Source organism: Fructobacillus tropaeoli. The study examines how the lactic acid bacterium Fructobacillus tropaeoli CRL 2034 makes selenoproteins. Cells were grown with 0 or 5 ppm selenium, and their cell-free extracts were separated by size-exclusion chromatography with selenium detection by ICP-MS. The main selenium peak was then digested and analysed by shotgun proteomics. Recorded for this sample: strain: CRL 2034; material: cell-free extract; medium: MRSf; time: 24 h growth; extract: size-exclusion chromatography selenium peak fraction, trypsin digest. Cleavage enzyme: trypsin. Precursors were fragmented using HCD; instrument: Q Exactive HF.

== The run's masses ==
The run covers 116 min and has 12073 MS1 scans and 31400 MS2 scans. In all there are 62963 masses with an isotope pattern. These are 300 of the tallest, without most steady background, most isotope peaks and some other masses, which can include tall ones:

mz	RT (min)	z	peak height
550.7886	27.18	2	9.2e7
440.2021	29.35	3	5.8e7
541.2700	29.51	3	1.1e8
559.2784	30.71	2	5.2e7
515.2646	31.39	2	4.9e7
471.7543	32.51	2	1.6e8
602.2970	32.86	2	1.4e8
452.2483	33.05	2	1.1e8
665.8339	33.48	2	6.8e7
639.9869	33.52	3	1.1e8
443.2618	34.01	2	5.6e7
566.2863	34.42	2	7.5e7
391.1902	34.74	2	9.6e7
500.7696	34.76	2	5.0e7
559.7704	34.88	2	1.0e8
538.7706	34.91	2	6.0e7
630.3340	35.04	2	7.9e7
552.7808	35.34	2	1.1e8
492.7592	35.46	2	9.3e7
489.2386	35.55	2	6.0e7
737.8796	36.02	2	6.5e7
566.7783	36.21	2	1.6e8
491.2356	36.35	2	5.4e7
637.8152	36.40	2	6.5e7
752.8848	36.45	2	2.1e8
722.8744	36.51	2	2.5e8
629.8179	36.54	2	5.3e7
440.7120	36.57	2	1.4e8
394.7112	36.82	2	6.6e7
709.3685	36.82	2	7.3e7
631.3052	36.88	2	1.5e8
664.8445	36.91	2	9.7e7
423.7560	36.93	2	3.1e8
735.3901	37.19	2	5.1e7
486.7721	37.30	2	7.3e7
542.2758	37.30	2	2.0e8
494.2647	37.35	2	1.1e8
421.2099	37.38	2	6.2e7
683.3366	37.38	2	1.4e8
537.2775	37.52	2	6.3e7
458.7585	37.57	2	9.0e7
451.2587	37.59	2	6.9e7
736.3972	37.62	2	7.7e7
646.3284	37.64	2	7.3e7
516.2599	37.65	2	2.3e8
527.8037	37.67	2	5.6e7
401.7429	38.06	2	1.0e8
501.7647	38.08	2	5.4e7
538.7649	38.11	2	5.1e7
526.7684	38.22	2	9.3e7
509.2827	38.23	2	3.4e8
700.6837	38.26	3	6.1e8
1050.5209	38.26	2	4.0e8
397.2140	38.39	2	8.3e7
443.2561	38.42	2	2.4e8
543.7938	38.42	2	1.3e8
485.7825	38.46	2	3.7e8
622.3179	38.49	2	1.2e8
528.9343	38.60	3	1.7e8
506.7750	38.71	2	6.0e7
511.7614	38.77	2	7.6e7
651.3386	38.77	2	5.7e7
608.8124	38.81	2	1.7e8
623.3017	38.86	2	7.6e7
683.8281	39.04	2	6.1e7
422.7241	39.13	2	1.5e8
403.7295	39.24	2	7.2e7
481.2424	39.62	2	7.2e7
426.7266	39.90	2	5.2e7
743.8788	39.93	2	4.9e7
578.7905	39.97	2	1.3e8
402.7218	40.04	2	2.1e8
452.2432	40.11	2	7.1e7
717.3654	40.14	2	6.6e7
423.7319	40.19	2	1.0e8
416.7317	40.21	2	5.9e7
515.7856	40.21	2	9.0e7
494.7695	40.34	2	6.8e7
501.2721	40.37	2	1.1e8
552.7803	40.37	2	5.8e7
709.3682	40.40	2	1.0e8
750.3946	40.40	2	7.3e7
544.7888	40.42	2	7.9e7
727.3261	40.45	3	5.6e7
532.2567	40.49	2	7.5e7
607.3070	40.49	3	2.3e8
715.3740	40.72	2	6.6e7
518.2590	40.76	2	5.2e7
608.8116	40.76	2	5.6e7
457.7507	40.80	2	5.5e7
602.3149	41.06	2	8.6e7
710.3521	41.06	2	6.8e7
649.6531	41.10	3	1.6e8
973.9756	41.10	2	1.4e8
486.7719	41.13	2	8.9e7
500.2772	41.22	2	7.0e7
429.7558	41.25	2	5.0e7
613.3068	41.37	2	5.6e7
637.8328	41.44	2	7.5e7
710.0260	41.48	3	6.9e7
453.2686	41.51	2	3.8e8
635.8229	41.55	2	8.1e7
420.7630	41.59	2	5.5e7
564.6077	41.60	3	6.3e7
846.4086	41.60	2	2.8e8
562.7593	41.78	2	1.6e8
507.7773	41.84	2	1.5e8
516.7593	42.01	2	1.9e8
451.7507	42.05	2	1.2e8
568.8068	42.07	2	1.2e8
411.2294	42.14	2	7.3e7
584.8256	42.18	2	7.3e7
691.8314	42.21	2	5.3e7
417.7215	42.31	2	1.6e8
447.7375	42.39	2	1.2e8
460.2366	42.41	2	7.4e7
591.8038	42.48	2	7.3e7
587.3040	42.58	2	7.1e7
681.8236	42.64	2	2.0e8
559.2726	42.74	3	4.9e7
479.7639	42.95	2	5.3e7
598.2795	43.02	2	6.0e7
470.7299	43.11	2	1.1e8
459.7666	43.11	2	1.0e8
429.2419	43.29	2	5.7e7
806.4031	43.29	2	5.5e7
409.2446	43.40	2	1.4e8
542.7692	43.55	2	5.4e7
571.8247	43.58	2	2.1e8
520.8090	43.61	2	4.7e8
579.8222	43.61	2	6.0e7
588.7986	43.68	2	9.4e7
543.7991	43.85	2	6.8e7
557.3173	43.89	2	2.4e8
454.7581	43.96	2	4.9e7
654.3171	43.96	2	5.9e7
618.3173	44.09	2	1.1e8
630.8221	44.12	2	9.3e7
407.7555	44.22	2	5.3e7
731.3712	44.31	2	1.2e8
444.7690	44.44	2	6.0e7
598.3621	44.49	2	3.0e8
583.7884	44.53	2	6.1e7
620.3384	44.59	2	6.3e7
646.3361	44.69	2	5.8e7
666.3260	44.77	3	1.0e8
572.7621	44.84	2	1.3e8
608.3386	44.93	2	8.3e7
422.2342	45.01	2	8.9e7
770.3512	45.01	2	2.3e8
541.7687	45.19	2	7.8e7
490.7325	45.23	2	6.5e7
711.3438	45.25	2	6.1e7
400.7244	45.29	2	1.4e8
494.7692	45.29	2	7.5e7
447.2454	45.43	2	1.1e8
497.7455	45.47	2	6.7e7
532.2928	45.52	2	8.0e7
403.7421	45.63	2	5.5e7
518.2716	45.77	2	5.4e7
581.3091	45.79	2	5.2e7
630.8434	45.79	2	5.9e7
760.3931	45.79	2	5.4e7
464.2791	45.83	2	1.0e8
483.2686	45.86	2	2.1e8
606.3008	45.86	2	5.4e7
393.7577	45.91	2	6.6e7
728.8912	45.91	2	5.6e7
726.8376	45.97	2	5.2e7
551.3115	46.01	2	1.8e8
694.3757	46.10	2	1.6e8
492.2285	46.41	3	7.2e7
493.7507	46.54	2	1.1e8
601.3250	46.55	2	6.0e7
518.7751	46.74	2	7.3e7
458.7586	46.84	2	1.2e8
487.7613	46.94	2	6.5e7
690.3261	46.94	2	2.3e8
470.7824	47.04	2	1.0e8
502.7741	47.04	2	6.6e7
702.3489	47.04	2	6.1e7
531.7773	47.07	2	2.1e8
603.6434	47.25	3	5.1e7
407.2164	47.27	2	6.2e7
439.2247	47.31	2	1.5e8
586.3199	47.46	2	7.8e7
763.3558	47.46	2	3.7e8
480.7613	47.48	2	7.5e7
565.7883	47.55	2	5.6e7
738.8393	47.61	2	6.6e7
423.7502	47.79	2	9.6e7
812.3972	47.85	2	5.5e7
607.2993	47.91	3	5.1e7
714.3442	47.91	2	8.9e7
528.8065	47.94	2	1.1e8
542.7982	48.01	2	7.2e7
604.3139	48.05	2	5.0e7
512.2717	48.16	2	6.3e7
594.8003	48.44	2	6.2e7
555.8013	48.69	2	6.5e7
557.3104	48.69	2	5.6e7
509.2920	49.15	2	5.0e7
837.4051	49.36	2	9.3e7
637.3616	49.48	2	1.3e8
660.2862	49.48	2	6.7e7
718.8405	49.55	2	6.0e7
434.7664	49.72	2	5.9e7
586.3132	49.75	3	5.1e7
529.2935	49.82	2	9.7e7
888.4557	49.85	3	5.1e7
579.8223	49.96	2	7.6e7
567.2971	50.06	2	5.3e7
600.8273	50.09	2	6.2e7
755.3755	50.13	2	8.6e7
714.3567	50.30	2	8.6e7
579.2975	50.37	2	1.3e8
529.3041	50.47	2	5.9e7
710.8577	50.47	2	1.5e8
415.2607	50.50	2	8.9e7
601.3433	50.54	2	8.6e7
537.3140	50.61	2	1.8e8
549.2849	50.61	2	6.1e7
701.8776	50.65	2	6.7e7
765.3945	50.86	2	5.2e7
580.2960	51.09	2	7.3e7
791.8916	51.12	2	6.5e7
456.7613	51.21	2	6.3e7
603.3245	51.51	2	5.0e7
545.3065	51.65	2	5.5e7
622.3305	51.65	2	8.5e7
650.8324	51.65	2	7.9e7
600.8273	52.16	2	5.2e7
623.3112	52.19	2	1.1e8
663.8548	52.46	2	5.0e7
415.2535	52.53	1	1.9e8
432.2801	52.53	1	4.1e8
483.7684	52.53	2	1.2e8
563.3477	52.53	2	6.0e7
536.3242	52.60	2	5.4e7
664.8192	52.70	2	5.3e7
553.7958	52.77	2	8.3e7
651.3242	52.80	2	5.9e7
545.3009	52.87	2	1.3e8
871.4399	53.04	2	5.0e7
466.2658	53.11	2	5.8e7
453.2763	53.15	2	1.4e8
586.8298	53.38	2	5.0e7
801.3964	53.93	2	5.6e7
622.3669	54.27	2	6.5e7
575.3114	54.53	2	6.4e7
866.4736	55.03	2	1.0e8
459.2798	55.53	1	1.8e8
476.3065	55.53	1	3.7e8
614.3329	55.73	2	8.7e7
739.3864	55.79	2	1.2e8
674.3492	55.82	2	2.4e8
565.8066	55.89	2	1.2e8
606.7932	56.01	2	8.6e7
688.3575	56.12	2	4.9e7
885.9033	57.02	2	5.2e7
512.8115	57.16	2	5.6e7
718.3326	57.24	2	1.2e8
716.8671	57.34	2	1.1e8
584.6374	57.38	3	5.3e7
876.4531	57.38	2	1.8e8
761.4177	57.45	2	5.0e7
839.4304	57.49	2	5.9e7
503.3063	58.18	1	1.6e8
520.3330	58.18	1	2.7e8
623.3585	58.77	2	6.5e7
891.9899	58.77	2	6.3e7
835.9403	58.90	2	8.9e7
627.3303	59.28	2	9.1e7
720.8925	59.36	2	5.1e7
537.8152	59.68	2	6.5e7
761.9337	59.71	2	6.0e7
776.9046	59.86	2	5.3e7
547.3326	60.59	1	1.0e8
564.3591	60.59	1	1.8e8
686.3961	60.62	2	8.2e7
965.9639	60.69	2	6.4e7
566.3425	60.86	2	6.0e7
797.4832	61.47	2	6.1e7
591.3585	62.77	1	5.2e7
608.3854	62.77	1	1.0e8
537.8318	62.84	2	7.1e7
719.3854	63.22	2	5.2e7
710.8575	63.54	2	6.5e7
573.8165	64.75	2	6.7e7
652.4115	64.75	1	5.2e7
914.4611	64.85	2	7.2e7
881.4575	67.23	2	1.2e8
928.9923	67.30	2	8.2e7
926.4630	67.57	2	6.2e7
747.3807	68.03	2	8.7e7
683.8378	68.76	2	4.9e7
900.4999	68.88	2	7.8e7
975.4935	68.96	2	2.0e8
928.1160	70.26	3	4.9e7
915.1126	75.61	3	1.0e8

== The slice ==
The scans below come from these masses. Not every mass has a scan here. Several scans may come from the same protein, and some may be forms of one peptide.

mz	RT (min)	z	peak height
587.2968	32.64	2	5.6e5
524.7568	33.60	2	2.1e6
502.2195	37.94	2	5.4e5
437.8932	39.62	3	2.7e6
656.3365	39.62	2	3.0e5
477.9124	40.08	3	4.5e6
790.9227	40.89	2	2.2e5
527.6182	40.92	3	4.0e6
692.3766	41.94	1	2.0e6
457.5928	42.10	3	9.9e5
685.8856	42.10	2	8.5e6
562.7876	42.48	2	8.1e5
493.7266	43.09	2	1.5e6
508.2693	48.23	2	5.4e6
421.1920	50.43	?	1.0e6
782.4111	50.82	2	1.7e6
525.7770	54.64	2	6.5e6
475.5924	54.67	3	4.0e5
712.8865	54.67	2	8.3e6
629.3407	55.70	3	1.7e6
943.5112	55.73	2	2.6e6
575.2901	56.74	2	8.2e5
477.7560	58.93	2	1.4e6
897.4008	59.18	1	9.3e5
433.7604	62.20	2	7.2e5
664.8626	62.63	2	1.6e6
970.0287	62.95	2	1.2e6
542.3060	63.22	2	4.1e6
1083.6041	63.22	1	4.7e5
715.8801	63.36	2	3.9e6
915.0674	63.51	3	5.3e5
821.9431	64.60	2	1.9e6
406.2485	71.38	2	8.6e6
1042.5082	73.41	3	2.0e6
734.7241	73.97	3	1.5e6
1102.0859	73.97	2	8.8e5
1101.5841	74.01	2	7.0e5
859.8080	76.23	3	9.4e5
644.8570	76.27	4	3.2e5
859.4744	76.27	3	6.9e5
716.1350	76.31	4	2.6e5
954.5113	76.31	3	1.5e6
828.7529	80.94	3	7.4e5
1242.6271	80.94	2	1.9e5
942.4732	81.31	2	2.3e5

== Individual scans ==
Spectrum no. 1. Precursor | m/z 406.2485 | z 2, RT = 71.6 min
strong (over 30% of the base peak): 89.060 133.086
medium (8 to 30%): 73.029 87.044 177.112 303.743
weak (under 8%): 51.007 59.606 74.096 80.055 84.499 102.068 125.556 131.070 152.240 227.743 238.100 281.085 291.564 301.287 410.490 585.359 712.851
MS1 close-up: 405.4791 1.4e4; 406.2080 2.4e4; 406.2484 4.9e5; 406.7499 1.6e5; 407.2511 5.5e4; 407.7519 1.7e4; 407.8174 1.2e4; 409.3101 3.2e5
Peaks accounted for: nothing assigned
Sequence: unidentified

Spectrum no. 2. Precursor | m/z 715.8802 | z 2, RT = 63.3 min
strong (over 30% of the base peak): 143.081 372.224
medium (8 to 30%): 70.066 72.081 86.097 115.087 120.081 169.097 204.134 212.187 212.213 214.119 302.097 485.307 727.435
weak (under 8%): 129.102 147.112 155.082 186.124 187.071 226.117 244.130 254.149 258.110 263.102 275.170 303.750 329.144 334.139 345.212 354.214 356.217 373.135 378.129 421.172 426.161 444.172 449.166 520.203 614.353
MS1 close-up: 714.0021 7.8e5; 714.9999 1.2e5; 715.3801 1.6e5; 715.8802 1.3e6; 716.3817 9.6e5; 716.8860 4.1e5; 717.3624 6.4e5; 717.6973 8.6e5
Peaks accounted for: 372.22: y4, 143.08: b2, 115.09: a2, 86.10: L/I immonium, 120.08: F immonium, 204.13: y2, 485.31: y5, 302.10: int. ADD, 214.12: b3, 169.10: int. PA, 727.44: y7, 70.07: P immonium, 614.35: y6, 275.17: y3, 258.11: int. AAD, 449.17: int. ADDF, 147.11: y1, 354.21: y4-H2O, 356.22: int. ILE, 129.10: y1-H2O, 426.16: b5-H2O, 329.14: b4, 378.13: int. DDF, 187.07: int. AD, 263.10: int. DF, 373.14: int. AADD, 226.12: int. PAG, 186.12: a3, 444.17: b5
Sequence: AAADDFILEIPAGK (prob. 99%)
From: NUDIX family (MutT) (R53137_KAKDMLNK_00563, A0ABN9YP03)

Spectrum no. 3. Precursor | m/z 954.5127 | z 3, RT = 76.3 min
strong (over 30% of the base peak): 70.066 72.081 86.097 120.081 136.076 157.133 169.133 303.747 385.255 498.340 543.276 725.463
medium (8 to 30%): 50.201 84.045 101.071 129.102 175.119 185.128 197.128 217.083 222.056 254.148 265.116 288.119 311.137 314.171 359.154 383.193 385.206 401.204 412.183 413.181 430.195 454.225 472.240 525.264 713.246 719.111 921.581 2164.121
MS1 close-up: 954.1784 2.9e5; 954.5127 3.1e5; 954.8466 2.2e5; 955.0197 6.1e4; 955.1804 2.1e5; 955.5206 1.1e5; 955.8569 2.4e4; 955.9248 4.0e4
Peaks accounted for: 86.10: L/I immonium, 120.08: F immonium, 385.26: y3, 70.07: P immonium, 136.08: Y immonium, 498.34: y4, 169.13: int. PV-CO, 157.13: a2, 543.28: b6, 725.46: y7, 72.08: V immonium, 288.12: int. SEA, 472.24: b5, 359.15: int. SEAA, 175.12: y1, 185.13: b2, 412.18: int. FYT, 197.13: int. PV, 921.58: y9, 314.17: int. AIE, 254.15: b3-H2O, 525.26: b6-H2O, 385.21: int. EAAI, 101.07: Q immonium, 383.19: b4-H2O, 311.14: int. FY, 84.05: E-H2O immonium, 454.23: b5-H2O, 401.20: b4, 265.12: int. YT, 217.08: int. SE
Sequence: AISEAAIEAIEGGQTSFYTPVGGILPLR at M+1 (prob. 90%)
From: Aminotransferase (R53137_KAKDMLNK_00159, A0ABN9YLL5)

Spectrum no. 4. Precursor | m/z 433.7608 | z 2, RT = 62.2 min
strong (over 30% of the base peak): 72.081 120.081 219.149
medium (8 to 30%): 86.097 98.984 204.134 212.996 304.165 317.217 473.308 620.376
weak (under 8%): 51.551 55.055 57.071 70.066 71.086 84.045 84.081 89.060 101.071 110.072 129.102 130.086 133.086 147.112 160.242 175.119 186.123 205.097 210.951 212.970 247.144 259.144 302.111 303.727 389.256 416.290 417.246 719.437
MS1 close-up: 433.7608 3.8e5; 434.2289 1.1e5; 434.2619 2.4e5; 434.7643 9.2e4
Peaks accounted for: 120.08: F immonium, 219.15: a2, 72.08: V immonium, 86.10: L/I immonium, 204.13: y2, 620.38: y6, 304.17: int. VFG, 317.22: y3, 473.31: y5, 247.14: b2, 84.08: K-NH3 immonium, 129.10: y1-H2O, 147.11: y1, 205.10: int. FG, 186.12: y2-H2O, 416.29: y4, 130.09: y1-NH3, 417.25: int. FGVL, 719.44: y7
Sequence: FVFGVLGK (prob. 99%)
From: LPS:glycosyltransferase (RfaJ) (R53137_KAKDMLNK_00474, A0ABN9YMX2)

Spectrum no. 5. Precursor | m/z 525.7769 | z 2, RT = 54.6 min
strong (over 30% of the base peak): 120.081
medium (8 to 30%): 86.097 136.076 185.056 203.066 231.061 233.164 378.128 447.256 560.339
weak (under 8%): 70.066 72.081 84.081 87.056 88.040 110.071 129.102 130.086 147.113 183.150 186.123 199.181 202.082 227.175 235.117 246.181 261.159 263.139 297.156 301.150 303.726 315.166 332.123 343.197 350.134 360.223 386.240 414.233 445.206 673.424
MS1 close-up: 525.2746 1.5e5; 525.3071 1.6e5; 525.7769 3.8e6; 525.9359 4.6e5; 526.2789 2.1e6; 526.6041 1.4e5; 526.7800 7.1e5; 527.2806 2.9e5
Peaks accounted for: 120.08: F immonium, 86.10: L/I immonium, 560.34: y5, 447.26: y4, 231.06: b2, 378.13: b3, 203.07: a2, 233.16: int. FL-CO, 673.42: y6, 147.11: y1, 72.08: V immonium, 202.08: int. SN, 87.06: N immonium, 88.04: a1, 246.18: y2, 129.10: y1-H2O, 315.17: int. ISN, 360.22: y3, 261.16: int. FL, 414.23: int. ISNV, 130.09: y1-NH3, 301.15: int. SNV, 84.08: K-NH3 immonium, 350.13: a3, 343.20: y3-NH3, 199.18: int. LI-CO, 297.16: int. ISN-H2O, 227.18: int. LI
Sequence: DDFLISNVK (prob. 99%)
From: UDP-N-acetylmuramate--L-alanine ligase (murC, A0ABN9YP13)

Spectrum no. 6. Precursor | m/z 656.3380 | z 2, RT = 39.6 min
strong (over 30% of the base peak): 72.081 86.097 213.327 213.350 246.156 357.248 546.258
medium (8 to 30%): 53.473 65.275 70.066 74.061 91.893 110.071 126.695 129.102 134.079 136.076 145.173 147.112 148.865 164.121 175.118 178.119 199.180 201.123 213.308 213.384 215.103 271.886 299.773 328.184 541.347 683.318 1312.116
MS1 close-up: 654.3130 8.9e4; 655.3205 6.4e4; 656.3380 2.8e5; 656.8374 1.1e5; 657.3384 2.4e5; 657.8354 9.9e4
Peaks accounted for: 246.16: y2, 86.10: L/I immonium, 72.08: V immonium, 546.26: y5, 683.32: y6, 110.07: H immonium, 201.12: int. LS, 175.12: y1, 328.18: b3, 74.06: T immonium, 215.10: b2
Sequence: VDLSTLHGQDAR (prob. 99%)
From: LPS:glycosyltransferase (RfaJ) (R53137_KAKDMLNK_00474, A0ABN9YMX2)

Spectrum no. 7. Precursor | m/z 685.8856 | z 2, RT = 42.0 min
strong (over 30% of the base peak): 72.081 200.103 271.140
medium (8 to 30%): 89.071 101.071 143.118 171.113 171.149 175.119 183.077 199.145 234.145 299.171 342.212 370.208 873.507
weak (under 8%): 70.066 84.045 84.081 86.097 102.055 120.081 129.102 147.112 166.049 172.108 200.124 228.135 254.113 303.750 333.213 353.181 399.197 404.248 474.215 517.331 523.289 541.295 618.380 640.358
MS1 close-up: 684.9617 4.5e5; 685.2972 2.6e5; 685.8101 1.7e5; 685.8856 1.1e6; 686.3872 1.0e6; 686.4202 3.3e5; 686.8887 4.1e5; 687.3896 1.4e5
Peaks accounted for: 271.14: b3, 200.10: b2, 72.08: V immonium, 183.08: b2-NH3, 370.21: b4, 342.21: a4, 101.07: Q immonium, 299.17: int. QAV, 171.11: int. AV, 143.12: int. AV-CO, 234.15: y2, 873.51: y9, 228.14: int. VQ, 86.10: L/I immonium, 404.25: y4, 541.30: int. PSATLA, 70.07: P immonium, 129.10: y1-H2O, 84.05: Q-NH3 immonium, 254.11: b3-NH3, 172.11: a2, 333.21: y3, 353.18: b4-NH3, 618.38: y6, 147.11: y1, 517.33: y5, 84.08: K-NH3 immonium
Sequence: AQAVQPSATLAVSK (prob. 99%)
From: Aminotransferase (R53137_KAKDMLNK_00159, A0ABN9YLL5)

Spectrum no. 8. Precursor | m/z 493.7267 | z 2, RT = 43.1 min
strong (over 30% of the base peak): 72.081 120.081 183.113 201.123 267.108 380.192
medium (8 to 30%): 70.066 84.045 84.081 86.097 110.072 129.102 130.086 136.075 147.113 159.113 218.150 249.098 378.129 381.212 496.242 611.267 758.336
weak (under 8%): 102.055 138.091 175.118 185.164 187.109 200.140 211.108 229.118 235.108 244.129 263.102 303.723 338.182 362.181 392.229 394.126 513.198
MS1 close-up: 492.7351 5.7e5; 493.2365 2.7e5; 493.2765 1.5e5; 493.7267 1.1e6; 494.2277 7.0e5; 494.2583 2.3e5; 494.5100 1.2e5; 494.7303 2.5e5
Peaks accounted for: 120.08: F immonium, 201.12: a2, 72.08: V immonium, 129.10: y1-H2O, 147.11: y1, 611.27: y5, 84.08: K-NH3 immonium, 218.15: y2, 378.13: int. FDD, 496.24: y4, 136.08: Y immonium, 381.21: y3, 130.09: y1-NH3, 758.34: y6, 84.05: E-H2O immonium, 102.06: a1, 211.11: b2-H2O, 235.11: int. YA, 394.13: int. DDY, 263.10: int. FD, 229.12: b2, 200.14: y2-H2O
Sequence: EVFDDYAK (prob. 99%)
From: LPS:glycosyltransferase (RfaJ) (R53137_KAKDMLNK_00474, A0ABN9YMX2)

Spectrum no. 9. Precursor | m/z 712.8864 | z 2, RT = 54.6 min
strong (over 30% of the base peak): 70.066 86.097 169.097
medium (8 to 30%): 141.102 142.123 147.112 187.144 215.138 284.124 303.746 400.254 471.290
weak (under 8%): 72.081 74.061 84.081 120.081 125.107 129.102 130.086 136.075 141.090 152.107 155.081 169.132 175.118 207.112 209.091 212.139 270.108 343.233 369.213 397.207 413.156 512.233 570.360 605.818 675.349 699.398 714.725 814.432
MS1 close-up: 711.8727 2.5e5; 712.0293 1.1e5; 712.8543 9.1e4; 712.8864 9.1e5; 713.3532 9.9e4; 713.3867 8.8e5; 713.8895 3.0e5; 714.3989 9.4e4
Peaks accounted for: 70.07: P immonium, 86.10: L/I immonium, 169.10: int. PA, 141.10: int. PA-CO, 284.12: int. PAD, 187.14: a2, 215.14: b2, 400.25: y4, 471.29: y5, 147.11: y1, 605.82: y12^2+, 397.21: int. PADL, 129.10: y1-H2O, 512.23: int. PADLD, 130.09: y1-NH3, 343.23: y3, 570.36: y6, 72.08: V immonium, 699.40: y7, 74.06: T immonium, 84.08: K-NH3 immonium, 814.43: y8, 155.08: int. GP
Sequence: LTPADLDEVAGPVK (prob. 99%)
From: Aminotransferase (R53137_KAKDMLNK_00159, A0ABN9YLL5)

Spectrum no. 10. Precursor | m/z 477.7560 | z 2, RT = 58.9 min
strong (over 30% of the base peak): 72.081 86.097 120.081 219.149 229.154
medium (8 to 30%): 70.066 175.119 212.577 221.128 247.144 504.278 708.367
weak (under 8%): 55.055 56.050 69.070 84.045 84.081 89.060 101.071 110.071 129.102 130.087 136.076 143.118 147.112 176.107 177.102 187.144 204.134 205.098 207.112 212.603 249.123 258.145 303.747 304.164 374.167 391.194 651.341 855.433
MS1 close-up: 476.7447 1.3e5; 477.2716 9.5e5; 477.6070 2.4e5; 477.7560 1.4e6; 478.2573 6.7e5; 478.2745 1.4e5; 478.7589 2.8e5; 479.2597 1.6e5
Peaks accounted for: 120.08: F immonium, 72.08: V immonium, 86.10: L/I immonium, 219.15: a2, 708.37: y6, 175.12: y1, 247.14: b2, 504.28: y4, 391.19: y3, 651.34: b6, 304.16: b3, 84.05: E-H2O immonium, 205.10: int. FG, 374.17: y3-NH3, 177.10: int. FG-CO, 855.43: y7
Sequence: VFGFLSER (prob. 99%)
From: LPS:glycosyltransferase (RfaJ) (R53137_KAKDMLNK_00474, A0ABN9YMX2)

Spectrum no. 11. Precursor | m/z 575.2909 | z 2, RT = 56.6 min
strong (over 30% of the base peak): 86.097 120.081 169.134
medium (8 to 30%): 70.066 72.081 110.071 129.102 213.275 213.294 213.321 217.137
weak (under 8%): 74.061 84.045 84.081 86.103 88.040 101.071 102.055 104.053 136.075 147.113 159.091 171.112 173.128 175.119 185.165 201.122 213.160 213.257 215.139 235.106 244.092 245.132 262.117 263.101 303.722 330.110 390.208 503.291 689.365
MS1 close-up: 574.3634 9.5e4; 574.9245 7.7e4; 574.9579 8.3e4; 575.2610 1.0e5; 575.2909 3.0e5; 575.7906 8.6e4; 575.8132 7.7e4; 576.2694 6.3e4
Peaks accounted for: 86.10: L/I immonium, 217.14: a2, 503.29: y4, 104.05: M immonium, 175.12: y1, 245.13: b2, 390.21: y3, 74.06: T immonium, 159.09: W immonium, 88.04: D immonium, 689.37: y5
Sequence: LMDTWLNTR (prob. 99%)
From: LPS:glycosyltransferase (RfaJ) (R53137_KAKDMLNK_00474, A0ABN9YMX2)

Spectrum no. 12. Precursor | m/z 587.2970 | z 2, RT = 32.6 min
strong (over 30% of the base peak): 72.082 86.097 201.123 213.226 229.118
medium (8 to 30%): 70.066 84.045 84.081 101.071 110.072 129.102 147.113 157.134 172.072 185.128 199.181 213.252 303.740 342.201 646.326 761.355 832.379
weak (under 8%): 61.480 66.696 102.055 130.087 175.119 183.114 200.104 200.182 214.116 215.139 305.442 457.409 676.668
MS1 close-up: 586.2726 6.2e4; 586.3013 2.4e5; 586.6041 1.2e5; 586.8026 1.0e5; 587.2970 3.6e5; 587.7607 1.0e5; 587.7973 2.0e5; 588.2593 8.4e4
Peaks accounted for: 86.10: L/I immonium, 229.12: b2, 72.08: V immonium, 201.12: a2, 101.07: Q immonium, 646.33: y6, 84.05: E-H2O immonium, 342.20: b3, 157.13: int. LA-CO, 185.13: int. LA, 761.36: y7, 832.38: y8, 200.10: int. QA, 175.12: y1, 102.06: E immonium
Sequence: VELADGSQAQR (prob. 99%)
From: NUDIX family (MutT) (R53137_KAKDMLNK_00563, A0ABN9YP03)

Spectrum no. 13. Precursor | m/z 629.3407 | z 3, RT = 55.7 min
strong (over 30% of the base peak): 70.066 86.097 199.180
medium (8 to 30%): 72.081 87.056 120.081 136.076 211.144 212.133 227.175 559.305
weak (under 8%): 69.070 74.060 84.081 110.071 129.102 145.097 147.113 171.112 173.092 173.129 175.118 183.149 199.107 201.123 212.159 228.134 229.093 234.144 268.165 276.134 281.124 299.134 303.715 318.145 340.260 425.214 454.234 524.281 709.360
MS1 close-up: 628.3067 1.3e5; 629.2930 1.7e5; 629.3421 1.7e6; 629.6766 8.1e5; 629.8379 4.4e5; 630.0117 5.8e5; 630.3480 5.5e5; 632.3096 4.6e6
Peaks accounted for: 86.10: L/I immonium, 70.07: P immonium, 199.18: a2, 227.18: b2, 72.08: V immonium, 87.06: N immonium, 136.08: Y immonium, 709.36: y6, 340.26: b3, 425.21: y3, 171.11: int. PT-CO, 228.13: int. LN, 281.12: int. NPS-H2O, 299.13: int. NPS, 199.11: int. PT, 524.28: y4, 175.12: y1, 74.06: T immonium, 229.09: int. NN, 454.23: y8^2+
Sequence: LIILNNPSNPTGQVYSR (prob. 90%)
From: Aminotransferase (R53137_KAKDMLNK_00159, A0ABN9YLL5)

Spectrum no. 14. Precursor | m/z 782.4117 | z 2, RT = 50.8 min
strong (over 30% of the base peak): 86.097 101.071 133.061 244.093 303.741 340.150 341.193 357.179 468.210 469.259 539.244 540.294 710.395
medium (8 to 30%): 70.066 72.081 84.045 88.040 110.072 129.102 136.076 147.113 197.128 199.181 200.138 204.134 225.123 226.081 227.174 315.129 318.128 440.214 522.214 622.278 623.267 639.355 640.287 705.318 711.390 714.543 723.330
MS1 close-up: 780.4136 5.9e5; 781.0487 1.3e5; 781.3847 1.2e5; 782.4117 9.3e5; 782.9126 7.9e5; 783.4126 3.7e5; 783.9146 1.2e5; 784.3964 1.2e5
Peaks accounted for: 468.21: b4, 244.09: int. DQ, 340.15: b3, 539.24: b5, 357.18: int. IDQ, 710.40: y8, 86.10: L/I immonium, 540.29: y6, 341.19: y3, 101.07: Q immonium, 469.26: y5, 639.36: y7, 204.13: y2, 197.13: a2, 225.12: b2, 440.21: a4, 129.10: y1-H2O, 84.05: a1, 147.11: y1, 110.07: H immonium, 522.21: b5-NH3, 88.04: D immonium, 723.33: b7-H2O, 622.28: b6-H2O, 72.08: V immonium, 640.29: b6, 623.27: b6-NH3, 315.13: int. DQA
Sequence: [Gln->pyro-Glu]-QIDQATTIAVAGAHGK (prob. 99%)
From: UDP-N-acetylmuramate--L-alanine ligase (murC, A0ABN9YP13)

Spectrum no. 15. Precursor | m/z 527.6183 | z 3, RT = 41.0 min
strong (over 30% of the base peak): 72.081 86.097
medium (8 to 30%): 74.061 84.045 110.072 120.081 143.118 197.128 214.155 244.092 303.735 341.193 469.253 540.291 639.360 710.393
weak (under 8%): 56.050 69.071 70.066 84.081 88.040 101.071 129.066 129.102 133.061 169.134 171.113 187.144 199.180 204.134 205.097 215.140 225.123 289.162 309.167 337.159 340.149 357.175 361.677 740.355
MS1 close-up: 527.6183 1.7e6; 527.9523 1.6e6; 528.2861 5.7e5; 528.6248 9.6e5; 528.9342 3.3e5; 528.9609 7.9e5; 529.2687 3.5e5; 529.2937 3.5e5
Relative to scan 14, this peptide measures about 17.02 Da heavier. The peaks in common include scan 14's y2, y3, y5, y6, y7 and y8. Moved by the same mass: scan 14's b3 to 357.18.
Peaks accounted for: 86.10: L/I immonium, 72.08: V immonium, 540.29: y6, 197.13: int. TI-H2O, 469.25: y5, 74.06: y1^2+, 710.39: y8, 214.16: a2, 639.36: y7, 110.07: H immonium, 84.05: Q-NH3 immonium, 341.19: y3, 244.09: int. DQ, 143.12: int. AV-CO, 171.11: int. AV, 129.07: int. AG, 129.10: y1-H2O, 101.07: a1, 187.14: int. TI-CO, 84.08: K-NH3 immonium, 340.15: b3-NH3, 740.36: b7-H2O, 88.04: D immonium, 225.12: b2-NH3, 204.13: y2, 337.16: int. AGAH, 215.14: int. TI, 357.18: b3
Sequence: QIDQATTIAVAGAHGK (prob. 99%)
From: UDP-N-acetylmuramate--L-alanine ligase (murC, A0ABN9YP13)

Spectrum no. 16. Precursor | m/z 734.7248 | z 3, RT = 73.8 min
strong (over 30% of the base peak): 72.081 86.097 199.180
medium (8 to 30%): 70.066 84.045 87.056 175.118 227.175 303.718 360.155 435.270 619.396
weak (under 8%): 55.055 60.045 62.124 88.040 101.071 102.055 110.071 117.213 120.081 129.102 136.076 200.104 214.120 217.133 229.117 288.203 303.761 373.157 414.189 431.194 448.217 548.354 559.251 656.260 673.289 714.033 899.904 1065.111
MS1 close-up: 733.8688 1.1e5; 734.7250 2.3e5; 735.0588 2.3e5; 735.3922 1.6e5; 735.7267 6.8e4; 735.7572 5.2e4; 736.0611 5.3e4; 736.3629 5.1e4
Peaks accounted for: 86.10: L/I immonium, 72.08: V immonium, 199.18: a2, 70.07: P immonium, 435.27: y3, 175.12: y1, 619.40: y5, 87.06: N immonium, 227.18: b2, 360.16: int. PFD, 84.05: Q-NH3 immonium, 120.08: F immonium, 101.07: Q immonium, 559.25: int. PFDAQ, 673.29: int. PFDAQN, 548.35: y4, 288.20: y2, 431.19: int. PFDA, 88.04: D immonium, 214.12: int. NV, 200.10: int. AQ, 229.12: int. LD
Sequence: ILPFDAQNVLDNQDAIFIR (prob. 90%)
From: UDP-N-acetylmuramate--L-alanine ligase (murC, A0ABN9YP13)

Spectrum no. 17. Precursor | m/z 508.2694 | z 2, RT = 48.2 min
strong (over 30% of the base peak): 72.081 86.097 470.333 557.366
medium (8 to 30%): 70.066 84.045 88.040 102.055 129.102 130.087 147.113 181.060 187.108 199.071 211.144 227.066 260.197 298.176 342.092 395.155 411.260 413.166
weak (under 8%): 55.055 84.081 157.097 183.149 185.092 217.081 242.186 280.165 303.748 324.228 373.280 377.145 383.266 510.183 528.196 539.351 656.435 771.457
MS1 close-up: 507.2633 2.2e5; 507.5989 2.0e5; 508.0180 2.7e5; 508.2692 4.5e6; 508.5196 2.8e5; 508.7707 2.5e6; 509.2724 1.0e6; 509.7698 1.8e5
Peaks accounted for: 72.08: V immonium, 557.37: y5, 86.10: L/I immonium, 470.33: y4, 147.11: y1, 260.20: y2, 227.07: b2-H2O, 70.07: P immonium, 187.11: int. VS, 102.06: a1, 298.18: int. SPL, 342.09: b3-H2O, 84.05: E-H2O immonium, 211.14: int. PL, 129.10: y1-H2O, 130.09: y1-NH3, 88.04: D immonium, 411.26: int. SPLL, 84.08: K-NH3 immonium, 217.08: a2, 183.15: int. PL-CO, 324.23: int. PLL, 656.44: y6, 373.28: y3, 242.19: y2-H2O, 157.10: int. SP-CO, 528.20: b5-H2O, 771.46: y7, 539.35: y5-H2O, 280.17: int. SPL-H2O, 185.09: int. SP
Sequence: EDDVSPLLK (prob. 99%)
From: UDP-N-acetylmuramate--L-alanine ligase (murC, A0ABN9YP13)

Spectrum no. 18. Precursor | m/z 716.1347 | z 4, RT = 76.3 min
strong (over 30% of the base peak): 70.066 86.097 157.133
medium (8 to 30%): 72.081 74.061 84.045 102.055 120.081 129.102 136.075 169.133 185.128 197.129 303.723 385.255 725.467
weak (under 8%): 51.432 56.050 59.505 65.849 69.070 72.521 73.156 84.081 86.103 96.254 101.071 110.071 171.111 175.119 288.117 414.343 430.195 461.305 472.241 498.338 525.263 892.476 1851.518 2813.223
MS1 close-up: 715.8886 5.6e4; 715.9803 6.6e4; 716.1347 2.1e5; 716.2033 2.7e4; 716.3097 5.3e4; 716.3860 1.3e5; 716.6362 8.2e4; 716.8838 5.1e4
Peaks accounted for: 86.10: L/I immonium, 70.07: P immonium, 157.13: a2, 72.08: V immonium, 136.08: Y immonium, 120.08: F immonium, 385.26: y3, 725.47: y7, 102.06: E immonium, 169.13: int. PV-CO, 185.13: b2, 84.05: E-H2O immonium, 74.06: T immonium, 197.13: int. PV, 498.34: y4, 101.07: Q immonium, 472.24: b5, 175.12: y1, 288.12: int. SEA, 525.26: b6-H2O, 171.11: int. GI
Sequence: AISEAAIEAIEGGQTSFYTPVGGILPLR at M+1 (prob. 90%)
From: Aminotransferase (R53137_KAKDMLNK_00159, A0ABN9YLL5)

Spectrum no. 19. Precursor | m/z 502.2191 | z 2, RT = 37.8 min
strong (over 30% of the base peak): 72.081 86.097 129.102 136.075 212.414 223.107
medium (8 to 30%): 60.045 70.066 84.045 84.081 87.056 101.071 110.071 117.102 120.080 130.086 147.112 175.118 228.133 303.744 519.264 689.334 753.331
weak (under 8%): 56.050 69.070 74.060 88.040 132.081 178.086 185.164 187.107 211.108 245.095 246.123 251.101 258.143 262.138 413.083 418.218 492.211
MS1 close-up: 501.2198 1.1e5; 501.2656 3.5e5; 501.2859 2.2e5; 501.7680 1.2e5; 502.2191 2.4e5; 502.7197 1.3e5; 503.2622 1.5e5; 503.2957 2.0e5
Peaks accounted for: 223.11: a2, 136.08: Y immonium, 689.33: y6-CH4SO, 175.12: y1, 60.05: a1, 519.26: y4, 753.33: y6, 251.10: b2, 74.06: T immonium, 418.22: y3
Sequence: SYSM[Oxidation]TGWR (prob. 99%)
From: Aminotransferase (R53137_KAKDMLNK_00159, A0ABN9YLL5)

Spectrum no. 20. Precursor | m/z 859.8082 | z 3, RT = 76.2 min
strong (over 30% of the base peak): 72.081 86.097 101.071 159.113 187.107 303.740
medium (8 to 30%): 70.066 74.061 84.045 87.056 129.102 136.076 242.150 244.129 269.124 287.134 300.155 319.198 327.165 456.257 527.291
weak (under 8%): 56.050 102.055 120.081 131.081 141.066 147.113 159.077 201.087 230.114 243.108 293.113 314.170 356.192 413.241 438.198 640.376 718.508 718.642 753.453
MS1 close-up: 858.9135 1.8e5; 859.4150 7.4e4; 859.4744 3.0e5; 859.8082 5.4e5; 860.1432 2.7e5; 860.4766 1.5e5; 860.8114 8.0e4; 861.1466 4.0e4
Peaks accounted for: 159.11: a2, 86.10: L/I immonium, 72.08: V immonium, 187.11: b2, 101.07: Q immonium, 456.26: y4, 242.15: int. QL, 269.12: int. GTQ-H2O, 300.16: int. AEV, 527.29: y5, 84.05: E-H2O immonium, 287.13: int. GTQ, 244.13: b3, 87.06: N immonium, 327.17: b4-H2O, 129.10: y1-H2O, 319.20: y3, 74.06: y1^2+, 159.08: int. GT, 230.11: int. TQ, 413.24: int. LAEV, 147.11: y1, 640.38: y6, 314.17: int. LAE, 356.19: int. LQN, 201.09: int. AE, 102.06: E immonium, 141.07: int. GT-H2O, 243.11: int. QN, 753.45: y7, 131.08: int. GT-CO
Sequence: SVGTQLAEVLQNLDQQVILAHATK at M+1 (prob. 90%)
From: Glycerol-3-phosphate dehydrogenase [NAD(P)+] (gpsA, A0ABM9MQ14)

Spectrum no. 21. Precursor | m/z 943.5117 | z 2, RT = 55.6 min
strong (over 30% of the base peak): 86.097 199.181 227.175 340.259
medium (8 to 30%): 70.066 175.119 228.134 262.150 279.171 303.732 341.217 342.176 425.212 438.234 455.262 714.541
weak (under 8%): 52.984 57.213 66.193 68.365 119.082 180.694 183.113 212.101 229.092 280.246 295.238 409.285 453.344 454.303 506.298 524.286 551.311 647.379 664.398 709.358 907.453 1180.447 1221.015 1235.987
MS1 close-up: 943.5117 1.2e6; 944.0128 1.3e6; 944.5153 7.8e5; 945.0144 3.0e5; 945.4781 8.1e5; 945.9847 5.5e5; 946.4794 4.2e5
The same neutral mass as scan 13, at another charge and at about the same time. Shared peaks include scan 13's b2, b3, y1, y3, y4 and y6.
Peaks accounted for: 227.18: b2, 86.10: L/I immonium, 199.18: a2, 340.26: b3, 425.21: y3, 262.15: y2, 341.22: int. ILN, 70.07: P immonium, 228.13: int. LN, 175.12: y1, 455.26: int. ILNN, 342.18: int. LNN, 664.40: b6-NH3, 524.29: y4, 229.09: int. NN, 454.30: int. IILN, 709.36: y6, 212.10: int. NP, 453.34: b4, 907.45: y8
Sequence: LIILNNPSNPTGQVYSR (prob. 99%)
From: Aminotransferase (R53137_KAKDMLNK_00159, A0ABN9YLL5)

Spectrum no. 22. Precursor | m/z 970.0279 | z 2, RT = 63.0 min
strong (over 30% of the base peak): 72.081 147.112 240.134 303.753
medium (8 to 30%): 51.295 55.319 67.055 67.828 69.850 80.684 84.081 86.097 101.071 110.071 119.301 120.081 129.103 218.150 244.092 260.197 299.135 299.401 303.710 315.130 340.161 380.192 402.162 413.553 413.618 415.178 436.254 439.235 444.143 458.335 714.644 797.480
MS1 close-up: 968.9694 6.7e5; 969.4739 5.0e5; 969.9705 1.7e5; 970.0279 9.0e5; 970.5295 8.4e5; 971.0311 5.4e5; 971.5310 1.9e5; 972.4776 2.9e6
Peaks accounted for: 72.08: V immonium, 240.13: b3-H2O, 147.11: y1, 402.16: int. SAQD, 86.10: L/I immonium, 797.48: y8, 260.20: y2, 129.10: y1-H2O, 458.34: y4, 84.08: K-NH3 immonium, 340.16: int. PNGA, 315.13: int. AQD, 101.07: Q immonium
Sequence: GTVSAQDIADALPNGAVVLK (prob. 60%)
From: UDP-N-acetylmuramate--L-alanine ligase (murC, A0ABN9YP13), if the peptide is right

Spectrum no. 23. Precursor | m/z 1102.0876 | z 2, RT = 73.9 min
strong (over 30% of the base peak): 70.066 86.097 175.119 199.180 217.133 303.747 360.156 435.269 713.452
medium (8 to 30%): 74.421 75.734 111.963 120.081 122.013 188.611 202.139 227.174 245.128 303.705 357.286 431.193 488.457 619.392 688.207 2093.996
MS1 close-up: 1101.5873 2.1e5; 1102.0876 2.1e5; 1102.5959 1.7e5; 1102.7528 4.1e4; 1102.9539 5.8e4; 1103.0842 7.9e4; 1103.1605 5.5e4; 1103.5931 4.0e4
Peaks accounted for: 70.07: P immonium, 360.16: int. PFD, 86.10: L/I immonium, 435.27: y3, 199.18: a2, 217.13: int. PF-CO, 175.12: y1, 227.17: b2, 431.19: int. PFDA, 245.13: int. PF, 619.39: y5, 120.08: F immonium
Sequence: ILPFDAQNVLDNQDAIFIR at M+1 (prob. 50%)
From: UDP-N-acetylmuramate--L-alanine ligase (murC, A0ABN9YP13), if the peptide is right

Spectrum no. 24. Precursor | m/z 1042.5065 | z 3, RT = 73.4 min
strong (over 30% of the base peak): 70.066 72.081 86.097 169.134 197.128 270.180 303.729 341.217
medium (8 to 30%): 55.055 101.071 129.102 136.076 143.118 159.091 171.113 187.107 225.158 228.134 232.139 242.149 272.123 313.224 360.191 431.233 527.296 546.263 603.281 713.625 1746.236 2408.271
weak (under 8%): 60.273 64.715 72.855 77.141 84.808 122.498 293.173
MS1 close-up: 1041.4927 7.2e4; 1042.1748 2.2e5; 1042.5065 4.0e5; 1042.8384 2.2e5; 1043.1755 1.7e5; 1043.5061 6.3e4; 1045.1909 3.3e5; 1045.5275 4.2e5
Peaks accounted for: 72.08: V immonium, 70.07: P immonium, 270.18: b3, 86.10: L/I immonium, 169.13: int. VP-CO, 197.13: int. VP, 341.22: b4, 171.11: b2, 136.08: Y immonium, 527.30: b5, 272.12: int. GVD, 431.23: y4, 360.19: int. PVY, 603.28: y6, 313.22: a4, 159.09: W immonium, 232.14: y2, 242.15: int. LQ, 546.26: y5, 143.12: a2, 228.13: int. NL, 101.07: Q immonium
Sequence: GIVAWGDDPSLQNLGVDVPVYYYGDQAGR at M+1 (prob. 90%)
From: UDP-N-acetylmuramate--L-alanine ligase (murC, A0ABN9YP13)

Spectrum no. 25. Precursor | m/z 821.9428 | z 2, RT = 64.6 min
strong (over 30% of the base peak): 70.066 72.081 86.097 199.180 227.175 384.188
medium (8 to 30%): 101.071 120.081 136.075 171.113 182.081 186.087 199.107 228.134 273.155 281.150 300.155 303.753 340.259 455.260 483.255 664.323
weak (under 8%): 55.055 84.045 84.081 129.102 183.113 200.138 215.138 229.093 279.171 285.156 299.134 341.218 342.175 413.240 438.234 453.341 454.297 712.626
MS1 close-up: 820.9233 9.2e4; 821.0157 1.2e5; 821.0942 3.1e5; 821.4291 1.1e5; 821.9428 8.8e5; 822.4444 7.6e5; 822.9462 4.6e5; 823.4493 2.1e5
Relative to scan 13, the neutral mass is about 243.13 Da lighter. Recurring here: scan 13's b2 and b3. Shifted by that mass: that scan's y3 to 182.08 (y1 here), y4 to 281.15 (y2 here).
Peaks accounted for: 72.08: V immonium, 86.10: L/I immonium, 227.18: b2, 70.07: P immonium, 199.18: a2, 384.19: int. PTGQ, 340.26: b3, 186.09: int. GQ, 281.15: y2, 182.08: y1, 101.07: Q immonium, 455.26: int. ILNN, 136.08: Y immonium, 483.26: int. PTGQV, 664.32: y6, 171.11: int. PT-CO, 199.11: int. PT, 228.13: int. LN, 84.05: Q-NH3 immonium, 299.13: int. NPS, 200.14: int. LN-CO, 285.16: int. GQV, 342.18: int. LNN, 341.22: int. ILN, 229.09: int. NN, 453.34: b4
Sequence: LIILNNPSNPTGQVY (prob. 75%)
From: Aminotransferase (R53137_KAKDMLNK_00159, A0ABN9YLL5), if the peptide is right

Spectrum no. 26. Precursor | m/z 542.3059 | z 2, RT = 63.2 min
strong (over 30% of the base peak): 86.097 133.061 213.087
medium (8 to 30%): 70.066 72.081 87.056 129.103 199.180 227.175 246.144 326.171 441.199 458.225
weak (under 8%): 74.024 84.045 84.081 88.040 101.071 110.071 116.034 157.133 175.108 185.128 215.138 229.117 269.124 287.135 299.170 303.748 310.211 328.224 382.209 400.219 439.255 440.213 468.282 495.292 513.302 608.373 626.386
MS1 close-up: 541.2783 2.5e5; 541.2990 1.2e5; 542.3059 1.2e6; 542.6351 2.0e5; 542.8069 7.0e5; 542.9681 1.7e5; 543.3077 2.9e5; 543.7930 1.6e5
Peaks accounted for: 86.10: L/I immonium, 133.06: y1, 213.09: int. PD, 458.23: y4, 326.17: int. LPD, 70.07: P immonium, 87.06: N immonium, 246.14: y2, 199.18: a2, 227.18: b2, 441.20: y4-NH3, 215.14: int. TL, 495.29: b5-H2O, 229.12: y2-NH3, 269.12: int. GQT-H2O, 299.17: int. LGQ, 439.26: int. LPDL, 513.30: b5, 400.22: int. LGQT, 626.39: b6, 608.37: b6-H2O, 101.07: Q immonium, 287.14: int. GQT, 84.05: Q-NH3 immonium, 440.21: y4-H2O, 116.03: y1-NH3, 88.04: D immonium
Sequence: LLGQTLPDLN (prob. 99%)
From: UDP-N-acetylmuramate--L-alanine ligase (murC, A0ABN9YP13)

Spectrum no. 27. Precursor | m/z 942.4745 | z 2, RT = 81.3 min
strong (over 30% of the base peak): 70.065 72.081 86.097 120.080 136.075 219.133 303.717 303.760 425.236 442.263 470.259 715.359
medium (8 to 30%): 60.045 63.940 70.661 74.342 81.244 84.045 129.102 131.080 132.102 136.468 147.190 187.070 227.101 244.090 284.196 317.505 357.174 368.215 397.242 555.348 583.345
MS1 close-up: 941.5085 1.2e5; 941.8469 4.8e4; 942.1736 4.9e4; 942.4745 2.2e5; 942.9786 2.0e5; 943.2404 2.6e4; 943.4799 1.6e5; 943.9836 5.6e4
Peaks accounted for: nothing assigned
Sequence: not identified

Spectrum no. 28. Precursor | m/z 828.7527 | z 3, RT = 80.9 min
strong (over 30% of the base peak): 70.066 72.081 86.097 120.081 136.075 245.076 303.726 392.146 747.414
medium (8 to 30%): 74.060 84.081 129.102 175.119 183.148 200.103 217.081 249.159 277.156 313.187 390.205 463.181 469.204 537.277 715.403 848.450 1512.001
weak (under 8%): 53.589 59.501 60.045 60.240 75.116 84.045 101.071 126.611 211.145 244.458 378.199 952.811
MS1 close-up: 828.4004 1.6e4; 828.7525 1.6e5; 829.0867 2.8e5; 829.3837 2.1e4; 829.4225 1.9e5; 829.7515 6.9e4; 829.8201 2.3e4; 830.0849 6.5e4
Peaks accounted for: 72.08: V immonium, 86.10: L/I immonium, 136.08: Y immonium, 245.08: b2, 120.08: F immonium, 747.41: y7, 70.07: P immonium, 392.15: b3, 217.08: a2, 537.28: y5, 463.18: b4, 183.15: int. PI-CO, 74.06: T immonium, 848.45: y8, 390.21: y4, 313.19: int. QAL, 249.16: int. YL-CO, 175.12: y1, 277.16: int. YL, 200.10: int. AQ, 211.15: int. PI, 101.07: Q immonium, 378.20: int. YLT, 84.05: E-H2O immonium, 60.05: S immonium
Sequence: DEFAQALQAADTVYLTPIFGSAR (prob. 90%)
From: UDP-N-acetylmuramate--L-alanine ligase (murC, A0ABN9YP13)

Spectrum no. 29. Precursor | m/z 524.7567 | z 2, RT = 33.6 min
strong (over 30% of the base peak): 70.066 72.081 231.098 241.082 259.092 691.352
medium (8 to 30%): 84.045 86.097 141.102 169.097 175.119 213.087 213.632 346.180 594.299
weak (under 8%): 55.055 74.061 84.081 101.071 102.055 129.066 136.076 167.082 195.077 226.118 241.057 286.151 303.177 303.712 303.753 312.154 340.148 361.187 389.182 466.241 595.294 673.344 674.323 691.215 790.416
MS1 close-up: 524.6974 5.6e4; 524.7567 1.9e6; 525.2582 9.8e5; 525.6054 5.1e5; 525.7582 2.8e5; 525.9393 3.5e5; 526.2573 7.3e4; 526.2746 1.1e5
Peaks accounted for: 72.08: V immonium, 259.09: b2, 691.35: y6, 70.07: P immonium, 231.10: a2, 241.08: b2-H2O, 594.30: y5, 141.10: int. PA-CO, 175.12: y1, 169.10: int. PA, 84.05: E-H2O immonium, 346.18: y6^2+, 102.06: a1, 303.18: y2, 101.07: Q immonium, 226.12: int. PAG, 674.32: y6-NH3, 340.15: b3-H2O, 790.42: y7, 129.07: int. AG, 286.15: y2-NH3, 466.24: y3, 136.08: Y immonium, 389.18: int. PAGY
Sequence: EEVPAGYQR (prob. 99%)
From: LPS:glycosyltransferase (RfaJ) (R53137_KAKDMLNK_00474, A0ABN9YMX2)

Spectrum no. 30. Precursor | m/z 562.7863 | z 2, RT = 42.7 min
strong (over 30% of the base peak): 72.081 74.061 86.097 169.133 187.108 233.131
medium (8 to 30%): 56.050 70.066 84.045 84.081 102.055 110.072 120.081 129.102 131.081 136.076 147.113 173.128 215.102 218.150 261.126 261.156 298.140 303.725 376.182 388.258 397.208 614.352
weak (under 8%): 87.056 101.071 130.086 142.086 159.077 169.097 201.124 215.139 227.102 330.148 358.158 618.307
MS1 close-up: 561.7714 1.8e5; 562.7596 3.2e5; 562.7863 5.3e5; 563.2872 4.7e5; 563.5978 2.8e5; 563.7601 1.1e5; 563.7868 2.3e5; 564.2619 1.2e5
Peaks accounted for: 233.13: a2, 86.10: L/I immonium, 72.08: V immonium, 129.10: y1-H2O, 70.07: P immonium, 84.08: K-NH3 immonium, 261.13: b2, 136.08: Y immonium, 614.35: y6, 147.11: y1, 298.14: int. PEA, 218.15: y2, 102.06: E immonium, 388.26: y4, 397.21: int. PEAV, 84.05: E-H2O immonium, 227.10: int. PE, 130.09: y1-NH3, 330.15: b3-H2O, 201.12: y2-NH3
Sequence: M[Oxidation]ISYPEAVAK (prob. 99%)
From: UDP-N-acetylmuramate--L-alanine ligase (murC, A0ABN9YP13)

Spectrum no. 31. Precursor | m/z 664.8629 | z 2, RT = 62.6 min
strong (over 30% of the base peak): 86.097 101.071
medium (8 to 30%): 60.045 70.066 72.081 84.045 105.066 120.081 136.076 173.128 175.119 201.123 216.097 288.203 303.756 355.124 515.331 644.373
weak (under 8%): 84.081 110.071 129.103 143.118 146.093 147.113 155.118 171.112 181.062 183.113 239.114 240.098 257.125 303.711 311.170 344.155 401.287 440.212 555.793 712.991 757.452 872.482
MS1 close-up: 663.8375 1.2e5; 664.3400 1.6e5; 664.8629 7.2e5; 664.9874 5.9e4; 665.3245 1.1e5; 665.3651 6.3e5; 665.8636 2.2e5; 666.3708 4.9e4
Peaks accounted for: 86.10: L/I immonium, 101.07: Q immonium, 175.12: y1, 84.05: E-H2O immonium, 644.37: y5, 173.13: a2, 216.10: int. SQ, 288.20: y2, 515.33: y4, 201.12: b2, 60.05: S immonium, 311.17: b3-H2O, 401.29: y3, 757.45: y6, 257.13: int. QQ, 555.79: y9-H2O^2+, 440.21: b4-NH3, 344.16: int. SQQ, 872.48: y7, 183.11: b2-H2O
Sequence: LSQQDIENLLR (prob. 99%)
From: LPS:glycosyltransferase (RfaJ) (R53137_KAKDMLNK_00474, A0ABN9YMX2)

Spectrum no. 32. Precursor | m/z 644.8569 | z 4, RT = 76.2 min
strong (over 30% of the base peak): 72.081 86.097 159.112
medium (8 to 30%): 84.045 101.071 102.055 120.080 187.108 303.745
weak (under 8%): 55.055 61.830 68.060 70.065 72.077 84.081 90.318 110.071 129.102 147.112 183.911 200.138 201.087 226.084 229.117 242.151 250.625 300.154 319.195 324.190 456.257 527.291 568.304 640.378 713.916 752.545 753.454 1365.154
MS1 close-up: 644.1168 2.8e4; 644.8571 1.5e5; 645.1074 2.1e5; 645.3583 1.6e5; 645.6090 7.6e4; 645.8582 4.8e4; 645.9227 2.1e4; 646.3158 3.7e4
Peaks accounted for: 86.10: L/I immonium, 72.08: V immonium, 159.11: a2, 101.07: Q immonium, 187.11: b2, 84.05: E-H2O immonium, 102.06: E immonium, 242.15: int. QL, 640.38: y6, 129.10: y1-H2O, 84.08: K-NH3 immonium, 527.29: y5, 147.11: y1, 456.26: y4, 319.20: y3, 300.15: int. AEV, 201.09: int. AE, 110.07: H immonium, 229.12: int. EV, 568.30: b6-H2O, 753.45: y7
Sequence: SVGTQLAEVLQNLDQQVILAHATK (prob. 90%)
From: Glycerol-3-phosphate dehydrogenase [NAD(P)+] (gpsA, A0ABM9MQ14)

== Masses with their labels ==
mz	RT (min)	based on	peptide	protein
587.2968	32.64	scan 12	VELADGSQAQR	NUDIX family (MutT) (A0ABN9YP03)
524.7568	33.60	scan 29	EEVPAGYQR	LPS:glycosyltransferase (RfaJ) (A0ABN9YMX2)
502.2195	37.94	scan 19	SYSM[Oxidation]TGWR	Aminotransferase (A0ABN9YLL5)
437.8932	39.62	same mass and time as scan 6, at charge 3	VDLSTLHGQDAR	LPS:glycosyltransferase (RfaJ) (A0ABN9YMX2)
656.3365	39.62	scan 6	VDLSTLHGQDAR	LPS:glycosyltransferase (RfaJ) (A0ABN9YMX2)
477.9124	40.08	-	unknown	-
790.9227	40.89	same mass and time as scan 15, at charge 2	QIDQATTIAVAGAHGK	murC
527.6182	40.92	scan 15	QIDQATTIAVAGAHGK	murC
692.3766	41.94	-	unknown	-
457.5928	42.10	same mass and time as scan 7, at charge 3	AQAVQPSATLAVSK	Aminotransferase (A0ABN9YLL5)
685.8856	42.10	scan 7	AQAVQPSATLAVSK	Aminotransferase (A0ABN9YLL5)
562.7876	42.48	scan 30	M[Oxidation]ISYPEAVAK	murC
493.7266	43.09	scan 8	EVFDDYAK	LPS:glycosyltransferase (RfaJ) (A0ABN9YMX2)
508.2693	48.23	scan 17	EDDVSPLLK	murC
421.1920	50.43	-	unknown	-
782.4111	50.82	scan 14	[Gln->pyro-Glu]-QIDQATTIAVAGAHGK	murC
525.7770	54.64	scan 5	DDFLISNVK	murC
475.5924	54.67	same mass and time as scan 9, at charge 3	LTPADLDEVAGPVK	Aminotransferase (A0ABN9YLL5)
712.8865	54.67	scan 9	LTPADLDEVAGPVK	Aminotransferase (A0ABN9YLL5)
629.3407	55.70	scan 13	LIILNNPSNPTGQVYSR	Aminotransferase (A0ABN9YLL5)
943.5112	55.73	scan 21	LIILNNPSNPTGQVYSR	Aminotransferase (A0ABN9YLL5)
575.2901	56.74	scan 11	LMDTWLNTR	LPS:glycosyltransferase (RfaJ) (A0ABN9YMX2)
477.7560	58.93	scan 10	VFGFLSER	LPS:glycosyltransferase (RfaJ) (A0ABN9YMX2)
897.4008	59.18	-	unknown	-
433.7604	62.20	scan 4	FVFGVLGK	LPS:glycosyltransferase (RfaJ) (A0ABN9YMX2)
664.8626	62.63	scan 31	LSQQDIENLLR	LPS:glycosyltransferase (RfaJ) (A0ABN9YMX2)
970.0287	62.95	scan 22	GTVSAQDIADALPNGAVVLK (uncertain)	murC, if the peptide is right
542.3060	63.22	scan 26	LLGQTLPDLN	murC
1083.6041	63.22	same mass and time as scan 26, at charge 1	LLGQTLPDLN	murC
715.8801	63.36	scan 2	AAADDFILEIPAGK	NUDIX family (MutT) (A0ABN9YP03)
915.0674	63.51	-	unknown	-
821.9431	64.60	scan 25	LIILNNPSNPTGQVY (uncertain)	Aminotransferase (A0ABN9YLL5), if the peptide is right
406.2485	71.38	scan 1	unknown	-
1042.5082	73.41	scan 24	GIVAWGDDPSLQNLGVDVPVYYYGDQAGR at M+1	murC
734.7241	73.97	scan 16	ILPFDAQNVLDNQDAIFIR	murC
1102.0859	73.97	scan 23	ILPFDAQNVLDNQDAIFIR at M+1 (uncertain)	murC, if the peptide is right
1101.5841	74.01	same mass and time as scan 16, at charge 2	ILPFDAQNVLDNQDAIFIR	murC
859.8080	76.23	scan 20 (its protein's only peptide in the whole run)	SVGTQLAEVLQNLDQQVILAHATK at M+1	gpsA (rests on one peptide)
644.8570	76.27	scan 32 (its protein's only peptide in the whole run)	SVGTQLAEVLQNLDQQVILAHATK	gpsA (rests on one peptide)
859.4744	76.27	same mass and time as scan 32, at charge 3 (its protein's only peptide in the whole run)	SVGTQLAEVLQNLDQQVILAHATK	gpsA (rests on one peptide)
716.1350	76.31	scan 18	AISEAAIEAIEGGQTSFYTPVGGILPLR at M+1	Aminotransferase (A0ABN9YLL5)
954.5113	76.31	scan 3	AISEAAIEAIEGGQTSFYTPVGGILPLR at M+1	Aminotransferase (A0ABN9YLL5)
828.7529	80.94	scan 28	DEFAQALQAADTVYLTPIFGSAR	murC
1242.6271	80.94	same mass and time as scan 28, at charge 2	DEFAQALQAADTVYLTPIFGSAR	murC
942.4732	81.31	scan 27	unknown	-

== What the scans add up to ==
- Scans 2 and 12: 2 peptides of NUDIX family (MutT) (R53137_KAKDMLNK_00563, A0ABN9YP03). These scans cover residues 26-36 and 64-77 of its 191 residues.
- Scans 3, 7, 9, 13, 18, 19 and 21: 5 peptides of Aminotransferase (R53137_KAKDMLNK_00159, A0ABN9YLL5). These scans cover residues 11-24, 51-78, 155-185 and 241-248 of its 395 residues. Scan 25 may belong here too.
- Scans 4, 6, 8, 10, 11, 29 and 31: 7 peptides of LPS:glycosyltransferase (RfaJ) (R53137_KAKDMLNK_00474, A0ABN9YMX2). These scans cover residues 30-38, 91-101, 169-184 and 189-217 of its 256 residues.
- Scans 5, 14, 15, 16, 17, 24, 26, 28 and 30: 8 peptides of UDP-N-acetylmuramate--L-alanine ligase (murC, A0ABN9YP13). These scans cover residues 51-69, 90-115, 202-239, 357-379, 403-411 and 435-444 of its 444 residues. Scans 22 and 23 may belong here too.